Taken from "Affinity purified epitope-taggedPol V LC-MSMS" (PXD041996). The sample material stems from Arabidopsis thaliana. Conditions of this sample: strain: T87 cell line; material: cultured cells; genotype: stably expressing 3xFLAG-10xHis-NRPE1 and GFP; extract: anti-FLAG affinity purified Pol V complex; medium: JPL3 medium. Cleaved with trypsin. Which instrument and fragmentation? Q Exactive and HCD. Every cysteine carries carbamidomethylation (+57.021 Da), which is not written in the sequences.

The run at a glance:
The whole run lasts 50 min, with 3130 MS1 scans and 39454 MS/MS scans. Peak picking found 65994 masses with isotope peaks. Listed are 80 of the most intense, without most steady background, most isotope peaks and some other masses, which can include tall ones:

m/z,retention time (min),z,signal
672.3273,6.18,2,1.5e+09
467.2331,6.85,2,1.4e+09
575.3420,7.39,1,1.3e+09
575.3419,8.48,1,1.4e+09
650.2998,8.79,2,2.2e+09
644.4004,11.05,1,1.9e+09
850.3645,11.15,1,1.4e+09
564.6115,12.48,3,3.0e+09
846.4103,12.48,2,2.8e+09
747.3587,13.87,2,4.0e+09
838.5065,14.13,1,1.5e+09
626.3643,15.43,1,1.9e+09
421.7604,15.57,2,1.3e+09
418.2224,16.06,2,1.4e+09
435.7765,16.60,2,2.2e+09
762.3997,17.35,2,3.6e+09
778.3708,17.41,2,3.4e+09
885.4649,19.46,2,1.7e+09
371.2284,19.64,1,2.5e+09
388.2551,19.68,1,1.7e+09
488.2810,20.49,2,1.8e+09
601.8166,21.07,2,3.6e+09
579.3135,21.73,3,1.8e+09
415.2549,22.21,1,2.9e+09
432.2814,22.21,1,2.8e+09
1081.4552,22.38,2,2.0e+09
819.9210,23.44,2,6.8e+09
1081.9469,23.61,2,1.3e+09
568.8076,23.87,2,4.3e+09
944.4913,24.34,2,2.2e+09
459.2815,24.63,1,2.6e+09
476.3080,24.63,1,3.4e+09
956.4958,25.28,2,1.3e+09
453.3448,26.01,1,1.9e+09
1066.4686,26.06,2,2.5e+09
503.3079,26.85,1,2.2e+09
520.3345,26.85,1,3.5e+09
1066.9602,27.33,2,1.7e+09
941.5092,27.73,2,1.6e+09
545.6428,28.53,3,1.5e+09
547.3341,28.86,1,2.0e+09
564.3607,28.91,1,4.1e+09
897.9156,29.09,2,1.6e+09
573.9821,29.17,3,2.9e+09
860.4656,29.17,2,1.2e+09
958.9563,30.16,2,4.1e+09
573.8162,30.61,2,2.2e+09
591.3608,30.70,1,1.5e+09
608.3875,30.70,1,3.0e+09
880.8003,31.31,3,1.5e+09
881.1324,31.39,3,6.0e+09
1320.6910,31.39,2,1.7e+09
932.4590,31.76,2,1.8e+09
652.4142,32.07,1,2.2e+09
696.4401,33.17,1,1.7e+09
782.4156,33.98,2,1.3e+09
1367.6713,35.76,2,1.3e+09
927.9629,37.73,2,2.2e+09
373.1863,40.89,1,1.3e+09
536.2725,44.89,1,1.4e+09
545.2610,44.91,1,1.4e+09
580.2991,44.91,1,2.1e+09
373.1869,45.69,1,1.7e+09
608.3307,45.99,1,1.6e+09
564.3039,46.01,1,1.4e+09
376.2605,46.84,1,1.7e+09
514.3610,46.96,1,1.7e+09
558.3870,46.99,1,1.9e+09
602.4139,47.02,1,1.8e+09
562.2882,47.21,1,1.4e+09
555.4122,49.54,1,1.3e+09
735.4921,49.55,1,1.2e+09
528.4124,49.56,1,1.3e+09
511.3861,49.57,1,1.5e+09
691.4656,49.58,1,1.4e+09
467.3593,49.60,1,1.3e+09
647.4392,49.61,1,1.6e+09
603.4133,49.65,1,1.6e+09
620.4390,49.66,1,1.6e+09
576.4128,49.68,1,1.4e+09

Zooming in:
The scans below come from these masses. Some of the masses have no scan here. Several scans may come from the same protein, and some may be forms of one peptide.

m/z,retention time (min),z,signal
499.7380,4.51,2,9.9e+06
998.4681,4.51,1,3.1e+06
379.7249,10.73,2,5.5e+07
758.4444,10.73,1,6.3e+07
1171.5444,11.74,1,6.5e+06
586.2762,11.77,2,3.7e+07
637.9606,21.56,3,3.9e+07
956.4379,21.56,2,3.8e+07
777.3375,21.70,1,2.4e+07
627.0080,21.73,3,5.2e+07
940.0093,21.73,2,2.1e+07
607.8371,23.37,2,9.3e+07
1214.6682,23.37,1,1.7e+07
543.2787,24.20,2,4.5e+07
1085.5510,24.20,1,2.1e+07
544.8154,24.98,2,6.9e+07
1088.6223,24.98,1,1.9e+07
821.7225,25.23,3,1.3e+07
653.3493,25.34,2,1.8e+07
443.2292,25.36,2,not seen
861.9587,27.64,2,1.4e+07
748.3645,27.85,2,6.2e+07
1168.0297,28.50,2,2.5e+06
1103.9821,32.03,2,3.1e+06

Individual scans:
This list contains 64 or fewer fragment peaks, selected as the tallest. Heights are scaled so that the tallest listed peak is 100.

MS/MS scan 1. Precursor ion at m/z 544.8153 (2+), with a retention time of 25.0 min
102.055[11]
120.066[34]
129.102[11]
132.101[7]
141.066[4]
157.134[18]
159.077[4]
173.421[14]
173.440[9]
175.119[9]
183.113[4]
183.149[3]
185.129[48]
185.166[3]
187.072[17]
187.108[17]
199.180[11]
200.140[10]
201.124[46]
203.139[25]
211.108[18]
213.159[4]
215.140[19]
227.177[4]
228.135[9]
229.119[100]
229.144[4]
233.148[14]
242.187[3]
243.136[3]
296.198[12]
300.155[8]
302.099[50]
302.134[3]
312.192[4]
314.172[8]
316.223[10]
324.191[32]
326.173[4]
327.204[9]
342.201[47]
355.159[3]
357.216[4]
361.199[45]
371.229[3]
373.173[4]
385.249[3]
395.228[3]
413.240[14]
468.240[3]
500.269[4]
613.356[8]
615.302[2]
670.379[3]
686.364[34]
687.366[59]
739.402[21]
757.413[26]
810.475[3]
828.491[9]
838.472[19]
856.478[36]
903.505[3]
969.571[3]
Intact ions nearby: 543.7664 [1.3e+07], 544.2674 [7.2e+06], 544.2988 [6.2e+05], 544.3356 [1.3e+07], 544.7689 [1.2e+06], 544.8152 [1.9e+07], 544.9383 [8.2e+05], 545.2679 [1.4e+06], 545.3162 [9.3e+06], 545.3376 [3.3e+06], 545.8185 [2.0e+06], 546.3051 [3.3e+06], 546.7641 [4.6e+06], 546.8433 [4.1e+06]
Peptide: KLEELGSVLT [0.99]
Ions assigned:
ion	m/z
b8	856.478
y1	120.066
b7	757.413
b7-H2O	739.402
y2-H2O	215.140
b8-H2O	838.472
y2	233.148
y1-H2O	102.055
int ELG	300.155
b5	613.356
b4	500.269
int LGSV	357.216
b3	371.229
b6	670.379
b9	969.571
b2	242.187

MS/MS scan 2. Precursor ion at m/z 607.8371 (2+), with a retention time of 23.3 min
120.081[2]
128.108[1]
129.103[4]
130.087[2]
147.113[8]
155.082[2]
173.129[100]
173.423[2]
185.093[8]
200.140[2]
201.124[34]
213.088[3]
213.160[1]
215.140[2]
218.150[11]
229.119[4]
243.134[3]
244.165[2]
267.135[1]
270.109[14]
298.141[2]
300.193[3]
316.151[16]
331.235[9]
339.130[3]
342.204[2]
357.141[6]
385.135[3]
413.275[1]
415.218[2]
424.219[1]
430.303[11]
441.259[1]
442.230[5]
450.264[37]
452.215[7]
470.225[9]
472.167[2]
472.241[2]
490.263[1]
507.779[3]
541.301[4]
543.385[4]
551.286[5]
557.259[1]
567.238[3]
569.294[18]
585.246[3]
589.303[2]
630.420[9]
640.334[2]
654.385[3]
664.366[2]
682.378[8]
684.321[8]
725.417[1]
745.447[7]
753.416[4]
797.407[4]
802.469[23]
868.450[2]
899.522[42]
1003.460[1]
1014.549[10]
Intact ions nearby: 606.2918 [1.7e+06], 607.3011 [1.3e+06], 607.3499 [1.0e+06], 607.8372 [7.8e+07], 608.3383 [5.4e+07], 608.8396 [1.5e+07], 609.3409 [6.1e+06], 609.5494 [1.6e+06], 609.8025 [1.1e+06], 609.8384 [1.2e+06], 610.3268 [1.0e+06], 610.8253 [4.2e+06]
Peptide: SLDPGDSIVIAK [0.99]
Ions assigned:
ion	m/z
a2	173.129
y9	899.522
y9^2	450.264
b2	201.124
y8	802.469
int PGDSIV	569.294
b3	316.151
int DPG	270.109
y2	218.150
y4	430.303
y10	1014.549
y6	630.420
y3	331.235
b5	470.225
y1	147.113
int DP-CO	185.093
b5-H2O	452.215
y7	745.447
int PGDS	357.141
a5	442.230
int LD	229.119
y1-H2O	129.103
y5	543.385
int DP	213.088
int DPGD	385.135
b6-H2O	567.238
y10^2	507.779
int SIV	300.193
y1-NH3	130.087
int PG	155.082
int DSIV	415.218
b3-H2O	298.141
y2-H2O	200.140
y9-H2O^2	441.259
y4-NH3	413.275
int IV	213.160

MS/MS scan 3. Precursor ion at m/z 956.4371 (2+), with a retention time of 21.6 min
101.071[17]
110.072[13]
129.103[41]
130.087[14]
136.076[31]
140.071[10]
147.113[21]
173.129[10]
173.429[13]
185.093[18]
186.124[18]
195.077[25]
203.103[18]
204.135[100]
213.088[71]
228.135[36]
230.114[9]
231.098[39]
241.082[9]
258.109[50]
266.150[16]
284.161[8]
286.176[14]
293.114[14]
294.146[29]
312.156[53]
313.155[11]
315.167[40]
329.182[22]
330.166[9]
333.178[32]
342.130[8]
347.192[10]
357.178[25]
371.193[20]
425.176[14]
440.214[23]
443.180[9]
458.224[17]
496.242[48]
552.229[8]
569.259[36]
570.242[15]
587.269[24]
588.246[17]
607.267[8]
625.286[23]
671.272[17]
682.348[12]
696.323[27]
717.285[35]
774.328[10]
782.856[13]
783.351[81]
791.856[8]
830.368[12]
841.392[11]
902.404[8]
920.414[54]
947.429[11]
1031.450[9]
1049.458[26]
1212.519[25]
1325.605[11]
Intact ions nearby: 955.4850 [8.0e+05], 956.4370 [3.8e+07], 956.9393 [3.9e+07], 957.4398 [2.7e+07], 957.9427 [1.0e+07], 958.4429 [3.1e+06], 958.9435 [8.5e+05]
Peptide: ETVQELYEHSAEYEGK [0.99]
Ions assigned:
ion	m/z
y2	204.135
y7	783.351
b2-H2O	213.088
y8	920.414
b3-H2O	312.156
int QE	258.109
y4	496.242
y1-H2O	129.103
y3-H2O	315.167
b2	231.098
b5-H2O	569.259
int VQ	228.135
y3	333.178
immonium Y	136.076
y6	696.323
y9	1049.458
int VQE	357.178
y10	1212.519
b5	587.269
b4-H2O	440.214
y5	625.286
int TVQ	329.182
y1	147.113
int QEL	371.193
a2	203.103
y2-H2O	186.124
b4	458.224
immonium Q	101.071
b5-NH3	570.242
y1-NH3	130.087
int EHSA	425.176
int YE	293.114
immonium H	110.072
y13-H2O^2	782.856
b6-H2O	682.348
y14^2	841.392
y11	1325.605
prec-H2O^2	947.429
y9-H2O	1031.450
int QE-CO	230.114
b3	330.166
y8-H2O	902.404
y13^2	791.856

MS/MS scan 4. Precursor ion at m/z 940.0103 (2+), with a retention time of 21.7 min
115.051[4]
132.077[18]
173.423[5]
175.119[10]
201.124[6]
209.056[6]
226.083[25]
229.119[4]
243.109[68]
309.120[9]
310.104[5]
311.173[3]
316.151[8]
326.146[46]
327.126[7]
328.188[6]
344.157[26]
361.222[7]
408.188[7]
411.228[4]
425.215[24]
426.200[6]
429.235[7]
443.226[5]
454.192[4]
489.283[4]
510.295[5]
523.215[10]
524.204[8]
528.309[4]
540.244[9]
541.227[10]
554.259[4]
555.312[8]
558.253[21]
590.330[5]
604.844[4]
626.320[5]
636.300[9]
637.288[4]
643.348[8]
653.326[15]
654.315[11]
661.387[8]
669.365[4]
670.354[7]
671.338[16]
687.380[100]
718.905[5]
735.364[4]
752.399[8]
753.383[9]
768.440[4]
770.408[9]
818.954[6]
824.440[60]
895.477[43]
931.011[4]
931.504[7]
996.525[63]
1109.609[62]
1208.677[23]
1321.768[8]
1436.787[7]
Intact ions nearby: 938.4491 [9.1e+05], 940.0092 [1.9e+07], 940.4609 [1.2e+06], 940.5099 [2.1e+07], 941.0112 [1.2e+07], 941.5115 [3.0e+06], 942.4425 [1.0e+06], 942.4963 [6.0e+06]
Peptide: NQTVDLVLTAHPTQSVR [0.99]
Ions assigned:
ion	m/z
y6	687.380
b2	243.109
y9	996.525
y10	1109.609
y7	824.440
b3-H2O	326.146
y8	895.477
b3	344.157
b2-NH3	226.083
b4-H2O	425.215
y11	1208.677
b5	558.253
b6	671.338
b6-H2O	653.326
b6-NH3	654.315
y1	175.119
b5-NH3	541.227
b7	770.408
b7-NH3	753.383
b5-H2O	540.244
y12^2	661.387
int TVD	316.151
b7-H2O	752.399
y12	1321.768
y10^2	555.312
int TVDL	429.235
y3	361.222
prec-NH3^2	931.504
y6-NH3	670.354
y13	1436.787
int VDL	328.188
b4-NH3	426.200
y15^2	818.954
int TV	201.124
y5	590.330
b4	443.226
y13^2	718.905
int DL	229.119
y11^2	604.844
y14^2	768.440
y4	489.283
prec-H2O^2	931.011
y6-H2O	669.365

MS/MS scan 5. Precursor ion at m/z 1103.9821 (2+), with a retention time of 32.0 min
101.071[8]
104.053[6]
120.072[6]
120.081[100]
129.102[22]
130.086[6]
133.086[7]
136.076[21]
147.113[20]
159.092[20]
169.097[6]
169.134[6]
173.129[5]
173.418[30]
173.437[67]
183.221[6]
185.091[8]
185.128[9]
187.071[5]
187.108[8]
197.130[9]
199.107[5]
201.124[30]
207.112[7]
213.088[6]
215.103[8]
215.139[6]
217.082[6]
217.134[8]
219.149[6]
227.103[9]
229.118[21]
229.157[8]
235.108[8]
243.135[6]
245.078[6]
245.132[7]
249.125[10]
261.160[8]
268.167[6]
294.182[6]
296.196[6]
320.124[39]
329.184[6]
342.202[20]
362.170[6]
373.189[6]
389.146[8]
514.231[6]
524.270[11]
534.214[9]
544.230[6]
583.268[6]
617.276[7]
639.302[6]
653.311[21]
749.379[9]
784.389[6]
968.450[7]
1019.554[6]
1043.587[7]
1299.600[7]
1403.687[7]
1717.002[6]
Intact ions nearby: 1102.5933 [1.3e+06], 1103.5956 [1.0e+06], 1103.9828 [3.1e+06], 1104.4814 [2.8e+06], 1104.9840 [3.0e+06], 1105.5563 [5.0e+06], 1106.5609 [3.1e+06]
Peptide: GDFVDESSATTESDIEETFK [0.45] or GDFVDESSATTESDLEETFK [0.45]
Ions assigned (best match):
ion	m/z
immonium F	120.081
b3	320.124
y1-H2O	129.102
y5	653.311
y1	147.113
y4	524.270
y6-NH3	749.379
b5	534.214
y11	1299.600
y8	968.450
int DFV	362.170
y2	294.182
y1-NH3	130.086

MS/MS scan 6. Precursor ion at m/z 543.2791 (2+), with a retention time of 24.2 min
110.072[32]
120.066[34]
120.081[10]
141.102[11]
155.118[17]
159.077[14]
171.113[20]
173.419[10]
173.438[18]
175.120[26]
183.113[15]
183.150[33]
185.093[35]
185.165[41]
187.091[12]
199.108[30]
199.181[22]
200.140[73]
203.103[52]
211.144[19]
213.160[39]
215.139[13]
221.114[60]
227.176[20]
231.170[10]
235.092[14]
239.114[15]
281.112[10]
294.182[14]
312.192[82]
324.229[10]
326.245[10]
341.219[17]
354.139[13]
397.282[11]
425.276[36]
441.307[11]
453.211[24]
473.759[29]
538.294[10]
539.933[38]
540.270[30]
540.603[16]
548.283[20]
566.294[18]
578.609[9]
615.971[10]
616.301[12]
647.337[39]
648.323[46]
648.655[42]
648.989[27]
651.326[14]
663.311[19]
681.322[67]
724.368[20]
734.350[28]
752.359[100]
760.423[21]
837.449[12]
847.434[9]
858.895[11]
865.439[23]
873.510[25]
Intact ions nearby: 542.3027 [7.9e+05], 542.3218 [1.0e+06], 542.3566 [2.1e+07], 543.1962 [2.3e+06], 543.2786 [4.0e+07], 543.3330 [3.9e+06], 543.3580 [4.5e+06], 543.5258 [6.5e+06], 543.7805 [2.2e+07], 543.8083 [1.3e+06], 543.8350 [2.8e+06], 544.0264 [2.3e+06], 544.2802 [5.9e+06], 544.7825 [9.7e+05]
Peptide: HTDVLDAITT [0.99]
Ions assigned:
ion	m/z
b7	752.359
b6	681.322
y2	221.114
y2-H2O	203.103
y1	120.066
immonium H	110.072
b7-H2O	734.350
b4	453.211
b8	865.439
a7	724.368
b5-H2O	548.283
b6-H2O	663.311
b5	566.294
b2	239.114
b3	354.139
a8	837.449
y8	847.434

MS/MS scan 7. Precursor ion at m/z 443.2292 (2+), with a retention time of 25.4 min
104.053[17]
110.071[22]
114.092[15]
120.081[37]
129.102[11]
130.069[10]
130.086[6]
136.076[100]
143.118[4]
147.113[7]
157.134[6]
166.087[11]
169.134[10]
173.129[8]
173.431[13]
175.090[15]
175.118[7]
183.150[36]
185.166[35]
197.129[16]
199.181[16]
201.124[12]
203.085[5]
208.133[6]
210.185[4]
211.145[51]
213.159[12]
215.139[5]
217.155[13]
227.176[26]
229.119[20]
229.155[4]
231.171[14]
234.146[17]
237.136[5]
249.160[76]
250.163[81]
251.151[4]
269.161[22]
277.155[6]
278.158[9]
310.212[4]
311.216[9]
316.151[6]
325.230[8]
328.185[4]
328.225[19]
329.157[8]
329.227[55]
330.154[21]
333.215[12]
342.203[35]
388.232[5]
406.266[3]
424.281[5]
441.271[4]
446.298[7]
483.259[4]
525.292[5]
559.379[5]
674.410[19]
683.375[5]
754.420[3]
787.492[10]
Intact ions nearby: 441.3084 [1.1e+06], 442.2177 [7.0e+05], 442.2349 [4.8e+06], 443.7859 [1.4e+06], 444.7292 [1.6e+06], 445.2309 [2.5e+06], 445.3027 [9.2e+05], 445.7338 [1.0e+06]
Peptide: MASIDVHL [0.60] or something unlisted [0.40]
Ions assigned:
ion	m/z
immonium H	110.071
y2	269.161
immonium M	104.053
a2	175.090
y1-H2O	114.092
y6	683.375
b2	203.085
y2-H2O	251.151
y4	483.259
y7	754.420

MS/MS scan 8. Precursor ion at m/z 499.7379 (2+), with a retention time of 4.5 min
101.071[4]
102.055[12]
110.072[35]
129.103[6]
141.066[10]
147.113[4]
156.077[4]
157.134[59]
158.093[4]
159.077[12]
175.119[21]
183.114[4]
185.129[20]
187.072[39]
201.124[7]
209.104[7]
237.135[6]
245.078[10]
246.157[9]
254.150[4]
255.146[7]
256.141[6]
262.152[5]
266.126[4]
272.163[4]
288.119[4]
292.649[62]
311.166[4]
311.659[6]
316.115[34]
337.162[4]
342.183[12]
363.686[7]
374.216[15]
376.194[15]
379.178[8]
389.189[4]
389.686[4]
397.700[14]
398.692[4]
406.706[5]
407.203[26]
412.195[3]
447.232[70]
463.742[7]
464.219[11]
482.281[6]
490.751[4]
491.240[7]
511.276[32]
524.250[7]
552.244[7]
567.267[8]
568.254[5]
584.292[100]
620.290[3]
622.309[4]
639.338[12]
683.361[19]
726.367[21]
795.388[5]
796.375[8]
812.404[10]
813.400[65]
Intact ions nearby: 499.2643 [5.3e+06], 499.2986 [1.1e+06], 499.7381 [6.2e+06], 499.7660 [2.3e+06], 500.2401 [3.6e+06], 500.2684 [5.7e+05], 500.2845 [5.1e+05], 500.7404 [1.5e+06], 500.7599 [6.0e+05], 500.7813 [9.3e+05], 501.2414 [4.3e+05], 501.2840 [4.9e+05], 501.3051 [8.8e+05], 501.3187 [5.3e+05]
Peptide: ADEVHANSR [0.99]
Ions assigned:
ion	m/z
y5	584.292
y4	447.232
y5^2	292.649
b2	187.072
immonium H	110.072
b3	316.115
y1	175.119
y6	683.361
y3	376.194
y7-H2O^2	397.700
immonium E	102.055
y6^2	342.183
a2	159.077
y8^2	464.219
int DE	245.078
y7	812.404
y5-NH3	567.267
int HA	209.104
b5	552.244
a5	524.250
int VH	237.135
y7^2	406.706
y2	262.152
y1-NH3	158.093
a3	288.119

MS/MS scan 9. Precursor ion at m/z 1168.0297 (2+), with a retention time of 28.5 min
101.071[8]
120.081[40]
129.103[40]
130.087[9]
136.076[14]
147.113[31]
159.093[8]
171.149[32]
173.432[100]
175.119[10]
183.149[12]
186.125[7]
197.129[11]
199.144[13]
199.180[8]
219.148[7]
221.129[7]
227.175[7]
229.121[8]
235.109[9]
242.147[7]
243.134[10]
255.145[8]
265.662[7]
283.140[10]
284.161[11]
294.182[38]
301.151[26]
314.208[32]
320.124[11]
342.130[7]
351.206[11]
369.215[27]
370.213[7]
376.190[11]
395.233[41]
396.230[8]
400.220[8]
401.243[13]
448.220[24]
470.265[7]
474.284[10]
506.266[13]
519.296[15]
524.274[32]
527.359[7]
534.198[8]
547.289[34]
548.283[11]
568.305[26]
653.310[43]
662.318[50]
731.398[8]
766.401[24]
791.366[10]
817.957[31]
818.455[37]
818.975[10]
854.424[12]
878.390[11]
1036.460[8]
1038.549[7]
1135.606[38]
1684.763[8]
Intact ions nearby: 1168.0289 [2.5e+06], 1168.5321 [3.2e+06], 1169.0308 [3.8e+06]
Peptide: KGDFVDESSATTESDIEETFK [0.50] or KGDFVDESSATTESDLEETFK [0.50]
Ions assigned (best match):
ion	m/z
b6	662.318
y5	653.310
y3	395.233
y1-H2O	129.103
immonium F	120.081
y2	294.182
b5	547.289
y4	524.274
y1	147.113
b3	301.151
y6	766.401
b4	448.220
a5	519.296
y4-H2O	506.266
b8	878.390
int GDF	320.124
b7	791.366
b3-H2O	283.140
y1-NH3	130.087
b10	1036.460
b2	186.125

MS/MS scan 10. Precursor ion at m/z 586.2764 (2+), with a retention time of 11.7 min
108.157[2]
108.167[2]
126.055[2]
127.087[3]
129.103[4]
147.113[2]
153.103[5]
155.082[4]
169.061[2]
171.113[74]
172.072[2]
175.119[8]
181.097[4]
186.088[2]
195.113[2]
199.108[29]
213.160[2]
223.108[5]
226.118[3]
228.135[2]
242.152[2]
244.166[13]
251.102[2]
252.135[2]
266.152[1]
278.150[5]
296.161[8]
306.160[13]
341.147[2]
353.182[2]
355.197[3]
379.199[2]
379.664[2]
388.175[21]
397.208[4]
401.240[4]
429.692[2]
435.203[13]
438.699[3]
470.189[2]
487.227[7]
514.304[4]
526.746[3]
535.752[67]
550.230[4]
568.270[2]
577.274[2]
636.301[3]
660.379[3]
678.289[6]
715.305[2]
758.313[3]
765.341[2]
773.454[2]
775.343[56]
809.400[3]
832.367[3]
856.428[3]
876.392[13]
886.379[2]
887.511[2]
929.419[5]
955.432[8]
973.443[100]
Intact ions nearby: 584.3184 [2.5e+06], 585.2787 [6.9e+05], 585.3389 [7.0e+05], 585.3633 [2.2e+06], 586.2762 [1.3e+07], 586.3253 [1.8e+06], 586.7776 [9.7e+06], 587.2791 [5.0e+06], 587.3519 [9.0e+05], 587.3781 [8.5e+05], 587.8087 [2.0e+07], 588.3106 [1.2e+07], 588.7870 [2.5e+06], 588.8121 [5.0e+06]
Peptide: TPPTPQDEMR [0.99]
Ions assigned:
ion	m/z
y8	973.443
a2	171.113
y9^2	535.752
y6	775.343
b2	199.108
y6^2	388.175
y2	306.160
y7	876.392
y3	435.203
y8-H2O	955.432
b3	296.161
y1	175.119
y8^2	487.227
y5	678.289
b3-H2O	278.150
y4	550.230
b2-H2O	181.097
b4	397.208
y6-NH3	758.313
y9-H2O^2	526.746
y7^2	438.699
int PQ	226.118
int PPTPQD	636.301
int PP	195.113
y7-H2O^2	429.692
int PQDE	470.189
prec-H2O^2	577.274
b4-H2O	379.199
y6-NH3^2	379.664
int PQD	341.147

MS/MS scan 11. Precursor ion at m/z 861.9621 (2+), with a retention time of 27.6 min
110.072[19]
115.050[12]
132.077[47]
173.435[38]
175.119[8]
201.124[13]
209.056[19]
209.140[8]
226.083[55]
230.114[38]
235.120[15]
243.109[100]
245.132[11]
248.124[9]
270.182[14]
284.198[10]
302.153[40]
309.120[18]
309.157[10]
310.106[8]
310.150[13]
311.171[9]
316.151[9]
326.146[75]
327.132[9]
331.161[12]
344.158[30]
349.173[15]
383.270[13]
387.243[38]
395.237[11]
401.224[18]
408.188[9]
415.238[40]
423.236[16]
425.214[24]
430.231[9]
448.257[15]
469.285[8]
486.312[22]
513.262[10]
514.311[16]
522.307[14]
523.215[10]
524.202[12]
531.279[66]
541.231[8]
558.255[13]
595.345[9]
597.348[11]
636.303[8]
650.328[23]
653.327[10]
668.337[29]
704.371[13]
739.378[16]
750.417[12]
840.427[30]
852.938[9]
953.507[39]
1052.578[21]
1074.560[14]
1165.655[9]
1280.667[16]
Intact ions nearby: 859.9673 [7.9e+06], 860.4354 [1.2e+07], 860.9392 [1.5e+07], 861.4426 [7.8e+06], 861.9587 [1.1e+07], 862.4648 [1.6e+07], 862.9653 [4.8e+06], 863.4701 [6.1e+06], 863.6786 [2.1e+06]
Compared with scan 4, this peptide measures about 156.10 Da lighter. Recurring here: that scan's b2, b3 and b5. Moved by the same mass: that scan's y6 to 531.279 (y5 here), y7 to 668.337 (y6 here), y8 to 739.378 (y7 here), y9 to 840.427 (y8 here), y10 to 953.507 (y9 here).
Peptide: NQTVDLVLTAHPTQSV [0.90]
Ions assigned:
ion	m/z
b2	243.109
b3-H2O	326.146
y5	531.279
b2-NH3	226.083
y9	953.507
int QT	230.114
b3	344.158
y8	840.427
y6	668.337
b4-H2O	425.214
y6-H2O	650.328
y10	1052.578
immonium H	110.072
int LTAH	423.236
y7	739.378
int HP	235.120
b5	558.255
int TV	201.124
int TAH	310.150
y5-H2O	513.262
b6-H2O	653.327
y3-NH3	316.151
y11	1165.655
b3-NH3	327.132
b5-NH3	541.231

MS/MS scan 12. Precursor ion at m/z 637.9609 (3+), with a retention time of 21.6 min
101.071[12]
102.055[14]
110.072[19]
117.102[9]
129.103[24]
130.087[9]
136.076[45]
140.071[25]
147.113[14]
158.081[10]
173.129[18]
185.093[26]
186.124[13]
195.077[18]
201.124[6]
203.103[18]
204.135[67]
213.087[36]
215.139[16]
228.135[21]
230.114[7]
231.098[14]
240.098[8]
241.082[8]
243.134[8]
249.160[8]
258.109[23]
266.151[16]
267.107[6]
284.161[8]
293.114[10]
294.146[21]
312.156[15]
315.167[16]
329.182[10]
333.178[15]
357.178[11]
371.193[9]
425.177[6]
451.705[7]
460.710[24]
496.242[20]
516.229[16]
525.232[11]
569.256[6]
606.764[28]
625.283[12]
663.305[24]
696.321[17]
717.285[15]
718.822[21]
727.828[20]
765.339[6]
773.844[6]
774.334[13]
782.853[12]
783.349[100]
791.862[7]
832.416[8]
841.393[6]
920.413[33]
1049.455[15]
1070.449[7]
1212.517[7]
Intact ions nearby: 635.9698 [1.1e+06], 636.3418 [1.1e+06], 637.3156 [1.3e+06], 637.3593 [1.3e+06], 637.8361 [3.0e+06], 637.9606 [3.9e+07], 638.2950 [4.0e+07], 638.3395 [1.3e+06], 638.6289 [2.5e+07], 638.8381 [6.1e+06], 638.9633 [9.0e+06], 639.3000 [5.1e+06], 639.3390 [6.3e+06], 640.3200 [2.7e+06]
The same neutral mass as scan 3, at another charge and at about the same time. Recurring here: scan 3's y5, y6, y7, y8, y9, y10, y13^2 and y14^2.
Peptide: ETVQELYEHSAEYEGK [0.99]
Ions assigned:
ion	m/z
y7	783.349
y2	204.135
immonium Y	136.076
b2-H2O	213.087
y8	920.413
y10^2	606.764
y1-H2O	129.103
y11^2	663.305
y8^2	460.710
int QE	258.109
int VQ	228.135
y12-H2O^2	718.822
y4	496.242
y12^2	727.828
immonium H	110.072
a2	203.103
int TV-CO	173.129
y6	696.321
y9-H2O^2	516.229
int EL-CO	215.139
y3-H2O	315.167
y3	333.178
y9	1049.455
b3-H2O	312.156
y1	147.113
a1	102.055
b2	231.098
y2-H2O	186.124
immonium Q	101.071
y13-H2O^2	782.853
y5	625.283
int VQE	357.178
y9^2	525.232
int YE	293.114
int TVQ	329.182
y1-NH3	130.087
int QEL	371.193
int QE-H2O	240.098
int EL	243.134
y8-H2O^2	451.705
y10	1212.517
y13^2	791.862
int QE-CO	230.114
int TV	201.124
y14^2	841.393
y7-H2O	765.339
int EHSA	425.177
int EH	267.107
b5-H2O	569.256

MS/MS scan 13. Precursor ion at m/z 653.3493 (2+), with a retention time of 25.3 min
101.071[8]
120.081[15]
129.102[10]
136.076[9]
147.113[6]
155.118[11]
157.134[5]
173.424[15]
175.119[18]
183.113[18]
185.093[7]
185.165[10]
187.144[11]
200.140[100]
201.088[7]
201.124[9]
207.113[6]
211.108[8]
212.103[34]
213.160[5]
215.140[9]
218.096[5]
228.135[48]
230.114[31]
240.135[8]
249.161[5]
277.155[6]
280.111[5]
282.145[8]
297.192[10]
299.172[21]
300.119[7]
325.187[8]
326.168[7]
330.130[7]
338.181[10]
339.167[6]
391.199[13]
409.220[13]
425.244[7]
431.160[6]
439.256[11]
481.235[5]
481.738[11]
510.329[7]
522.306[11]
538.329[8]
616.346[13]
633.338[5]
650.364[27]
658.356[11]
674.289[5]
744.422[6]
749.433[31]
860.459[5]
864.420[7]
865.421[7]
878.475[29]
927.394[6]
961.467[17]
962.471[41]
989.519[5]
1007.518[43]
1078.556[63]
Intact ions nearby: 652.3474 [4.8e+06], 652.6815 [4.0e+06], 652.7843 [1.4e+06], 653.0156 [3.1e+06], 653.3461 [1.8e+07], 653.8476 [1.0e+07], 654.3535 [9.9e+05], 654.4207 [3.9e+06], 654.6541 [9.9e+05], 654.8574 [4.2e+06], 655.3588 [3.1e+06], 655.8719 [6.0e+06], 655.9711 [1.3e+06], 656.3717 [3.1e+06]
Peptide: NLAEEVQIAYR [0.90]
Ions assigned:
ion	m/z
a2	200.140
y9	1078.556
b2	228.135
y8	1007.518
y6	749.433
y7	878.475
y5	650.364
b3	299.172
y1	175.119
y3	409.220
y4	522.306
y2	338.181
immonium Y	136.076
b2-NH3	211.108
immonium Q	101.071
b3-NH3	282.145
int AE	201.088
int AEE	330.130
y7-H2O	860.459
y5-NH3	633.338

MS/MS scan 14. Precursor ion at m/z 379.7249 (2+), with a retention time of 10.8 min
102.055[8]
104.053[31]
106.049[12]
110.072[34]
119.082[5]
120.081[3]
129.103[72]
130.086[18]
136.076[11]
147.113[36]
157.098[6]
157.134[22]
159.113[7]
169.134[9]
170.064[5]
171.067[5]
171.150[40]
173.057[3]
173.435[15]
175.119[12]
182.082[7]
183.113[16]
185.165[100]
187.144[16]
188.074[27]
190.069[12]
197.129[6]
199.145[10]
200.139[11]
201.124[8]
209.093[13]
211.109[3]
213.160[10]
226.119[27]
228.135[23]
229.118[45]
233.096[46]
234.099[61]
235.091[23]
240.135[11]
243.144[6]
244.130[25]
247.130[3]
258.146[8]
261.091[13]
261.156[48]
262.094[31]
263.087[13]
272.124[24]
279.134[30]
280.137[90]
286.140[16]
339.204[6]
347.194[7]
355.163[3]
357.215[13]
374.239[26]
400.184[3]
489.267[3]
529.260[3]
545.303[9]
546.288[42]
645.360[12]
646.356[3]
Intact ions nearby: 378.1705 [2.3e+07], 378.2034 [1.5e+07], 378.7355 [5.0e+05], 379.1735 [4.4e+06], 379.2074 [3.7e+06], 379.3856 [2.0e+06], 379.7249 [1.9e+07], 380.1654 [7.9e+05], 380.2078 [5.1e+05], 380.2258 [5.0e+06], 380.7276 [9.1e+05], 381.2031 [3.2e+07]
Peptide: LVGDLNK [0.99]
Ions assigned:
ion	m/z
a2	185.165
y1-H2O	129.103
y2	261.156
y5	546.288
y1	147.113
y3	374.239
y2-NH3	244.130
int VGD	272.124
y1-NH3	130.086
int GDL	286.140
y3-NH3	357.215
y6	645.360
b2	213.160
y2-H2O	243.144
y4	489.267
y5-NH3	529.260
int GDLN	400.184

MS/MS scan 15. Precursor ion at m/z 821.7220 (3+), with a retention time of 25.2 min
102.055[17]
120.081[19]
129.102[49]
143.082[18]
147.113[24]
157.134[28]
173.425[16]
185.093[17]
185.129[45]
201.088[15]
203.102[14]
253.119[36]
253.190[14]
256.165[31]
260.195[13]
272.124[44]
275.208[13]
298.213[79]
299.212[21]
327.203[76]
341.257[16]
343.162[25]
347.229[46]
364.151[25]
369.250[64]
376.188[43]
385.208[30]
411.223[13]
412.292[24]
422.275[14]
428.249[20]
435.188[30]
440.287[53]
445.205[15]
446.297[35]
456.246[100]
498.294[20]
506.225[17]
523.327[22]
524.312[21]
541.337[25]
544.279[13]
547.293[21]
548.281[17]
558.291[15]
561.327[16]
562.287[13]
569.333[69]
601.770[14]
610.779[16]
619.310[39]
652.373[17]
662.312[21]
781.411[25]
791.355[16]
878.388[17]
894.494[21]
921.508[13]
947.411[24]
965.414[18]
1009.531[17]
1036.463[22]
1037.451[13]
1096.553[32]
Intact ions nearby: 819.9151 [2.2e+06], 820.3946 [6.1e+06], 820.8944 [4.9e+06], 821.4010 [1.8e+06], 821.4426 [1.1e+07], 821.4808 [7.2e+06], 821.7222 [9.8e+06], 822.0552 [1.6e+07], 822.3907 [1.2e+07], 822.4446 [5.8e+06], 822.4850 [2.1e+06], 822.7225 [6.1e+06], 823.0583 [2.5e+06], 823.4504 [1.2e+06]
Peptide: KGDFVDESSATTESDLEETFKK [0.99]
Ions assigned:
ion	m/z
y1-H2O	129.102
y9	1096.553
y6	781.411
y1	147.113
b9-H2O	947.411
y4	523.327
b10	1036.463
b6	662.312
y7	894.494
b5	547.293
immonium F	120.081
b9	965.414
y5	652.373
y8	1009.531
immonium E	102.055
b8	878.388
b12-H2O^2	610.779
b7	791.355
y3	422.275
y2	275.208

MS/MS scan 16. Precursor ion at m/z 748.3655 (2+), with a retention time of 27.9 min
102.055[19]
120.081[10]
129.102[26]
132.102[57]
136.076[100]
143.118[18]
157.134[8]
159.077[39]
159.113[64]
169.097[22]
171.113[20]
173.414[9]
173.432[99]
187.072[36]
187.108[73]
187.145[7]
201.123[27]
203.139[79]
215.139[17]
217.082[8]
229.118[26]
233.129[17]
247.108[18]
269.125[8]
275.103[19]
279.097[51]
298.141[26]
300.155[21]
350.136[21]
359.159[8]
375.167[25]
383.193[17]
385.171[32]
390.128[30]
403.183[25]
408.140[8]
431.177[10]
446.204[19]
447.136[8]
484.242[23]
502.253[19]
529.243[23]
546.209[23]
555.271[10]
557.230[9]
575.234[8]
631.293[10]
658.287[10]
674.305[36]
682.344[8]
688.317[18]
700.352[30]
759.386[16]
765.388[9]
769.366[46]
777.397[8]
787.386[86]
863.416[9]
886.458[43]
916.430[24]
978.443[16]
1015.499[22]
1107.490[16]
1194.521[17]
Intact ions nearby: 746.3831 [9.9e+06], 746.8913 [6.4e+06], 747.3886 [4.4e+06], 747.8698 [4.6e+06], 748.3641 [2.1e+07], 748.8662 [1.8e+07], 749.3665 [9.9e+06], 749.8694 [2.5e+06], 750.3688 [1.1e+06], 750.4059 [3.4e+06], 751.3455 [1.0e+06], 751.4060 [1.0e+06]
Peptide: VSEDDKLVEYDAL [0.99]
Ions assigned:
ion	m/z
immonium Y	136.076
b7	787.386
y2	203.139
b2	187.108
a2	159.113
y1	132.102
int YD	279.097
b7-H2O	769.366
b8	886.458
int DA-CO	159.077
int DA	187.072
b6	674.305
int EYD-H2O	390.128
int VE-CO	201.123
b3-H2O	298.141
int VE	229.118
a4	403.183
b5	546.209
b2-H2O	169.097
b9	1015.499
int YDA	350.136
y3-H2O	300.155
immonium E	102.055
a7	759.386
b4	431.177
int SEDD	447.136
int EYD	408.140
int DDK	359.159
int SE	217.082

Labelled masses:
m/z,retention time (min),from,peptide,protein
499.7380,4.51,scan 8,ADEVHANSR,PPC1
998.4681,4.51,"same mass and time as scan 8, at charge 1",ADEVHANSR,PPC1
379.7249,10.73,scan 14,LVGDLNK,PPC1
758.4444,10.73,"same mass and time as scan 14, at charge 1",LVGDLNK,PPC1
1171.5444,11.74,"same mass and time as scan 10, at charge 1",TPPTPQDEMR,PPC1 (or a close relative)
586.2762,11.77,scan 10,TPPTPQDEMR,PPC1 (or a close relative)
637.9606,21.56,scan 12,ETVQELYEHSAEYEGK,PPC1
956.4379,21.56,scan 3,ETVQELYEHSAEYEGK,PPC1
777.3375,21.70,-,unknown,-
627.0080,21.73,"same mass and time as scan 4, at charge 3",NQTVDLVLTAHPTQSVR,PPC1 (or a close relative)
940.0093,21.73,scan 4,NQTVDLVLTAHPTQSVR,PPC1 (or a close relative)
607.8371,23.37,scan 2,SLDPGDSIVIAK,PPC1
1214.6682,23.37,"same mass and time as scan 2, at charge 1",SLDPGDSIVIAK,PPC1
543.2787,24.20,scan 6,HTDVLDAITT,PPC1
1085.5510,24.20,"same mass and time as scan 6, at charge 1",HTDVLDAITT,PPC1
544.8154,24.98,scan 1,KLEELGSVLT,PPC1 (or a close relative)
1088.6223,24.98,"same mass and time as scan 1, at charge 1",KLEELGSVLT,PPC1 (or a close relative)
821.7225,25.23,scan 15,KGDFVDESSATTESDLEETFKK,PPC1
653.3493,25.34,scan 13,NLAEEVQIAYR,PPC1 (or a close relative)
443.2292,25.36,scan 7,MASIDVHL (uncertain),"PPC1, if the peptide is right"
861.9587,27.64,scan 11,NQTVDLVLTAHPTQSV,PPC1 (or a close relative)
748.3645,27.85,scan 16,VSEDDKLVEYDAL,PPC1 (or a close relative)
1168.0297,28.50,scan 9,KGDFVDESSATTESDIEETFK (I or L uncertain),PPC1 (or a close relative)
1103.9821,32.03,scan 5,GDFVDESSATTESDIEETFK (I or L uncertain),PPC1 (or a close relative)

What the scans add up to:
- Scans 1, 2, 3, 4, 5, 6, 8, 9, 10, 11, 12, 13, 14, 15 and 16: 14 peptides of Phosphoenolpyruvate carboxylase 1 (PPC1, Q9MAH0). These scans cover residues 24-36, 55-70, 75-96, 106-116, 124-152, 163-179, 229-238, 339-347 and 458-467 of its 967 residues. 8 of the peptides could also come from a close relative. Scan 7 may belong here too.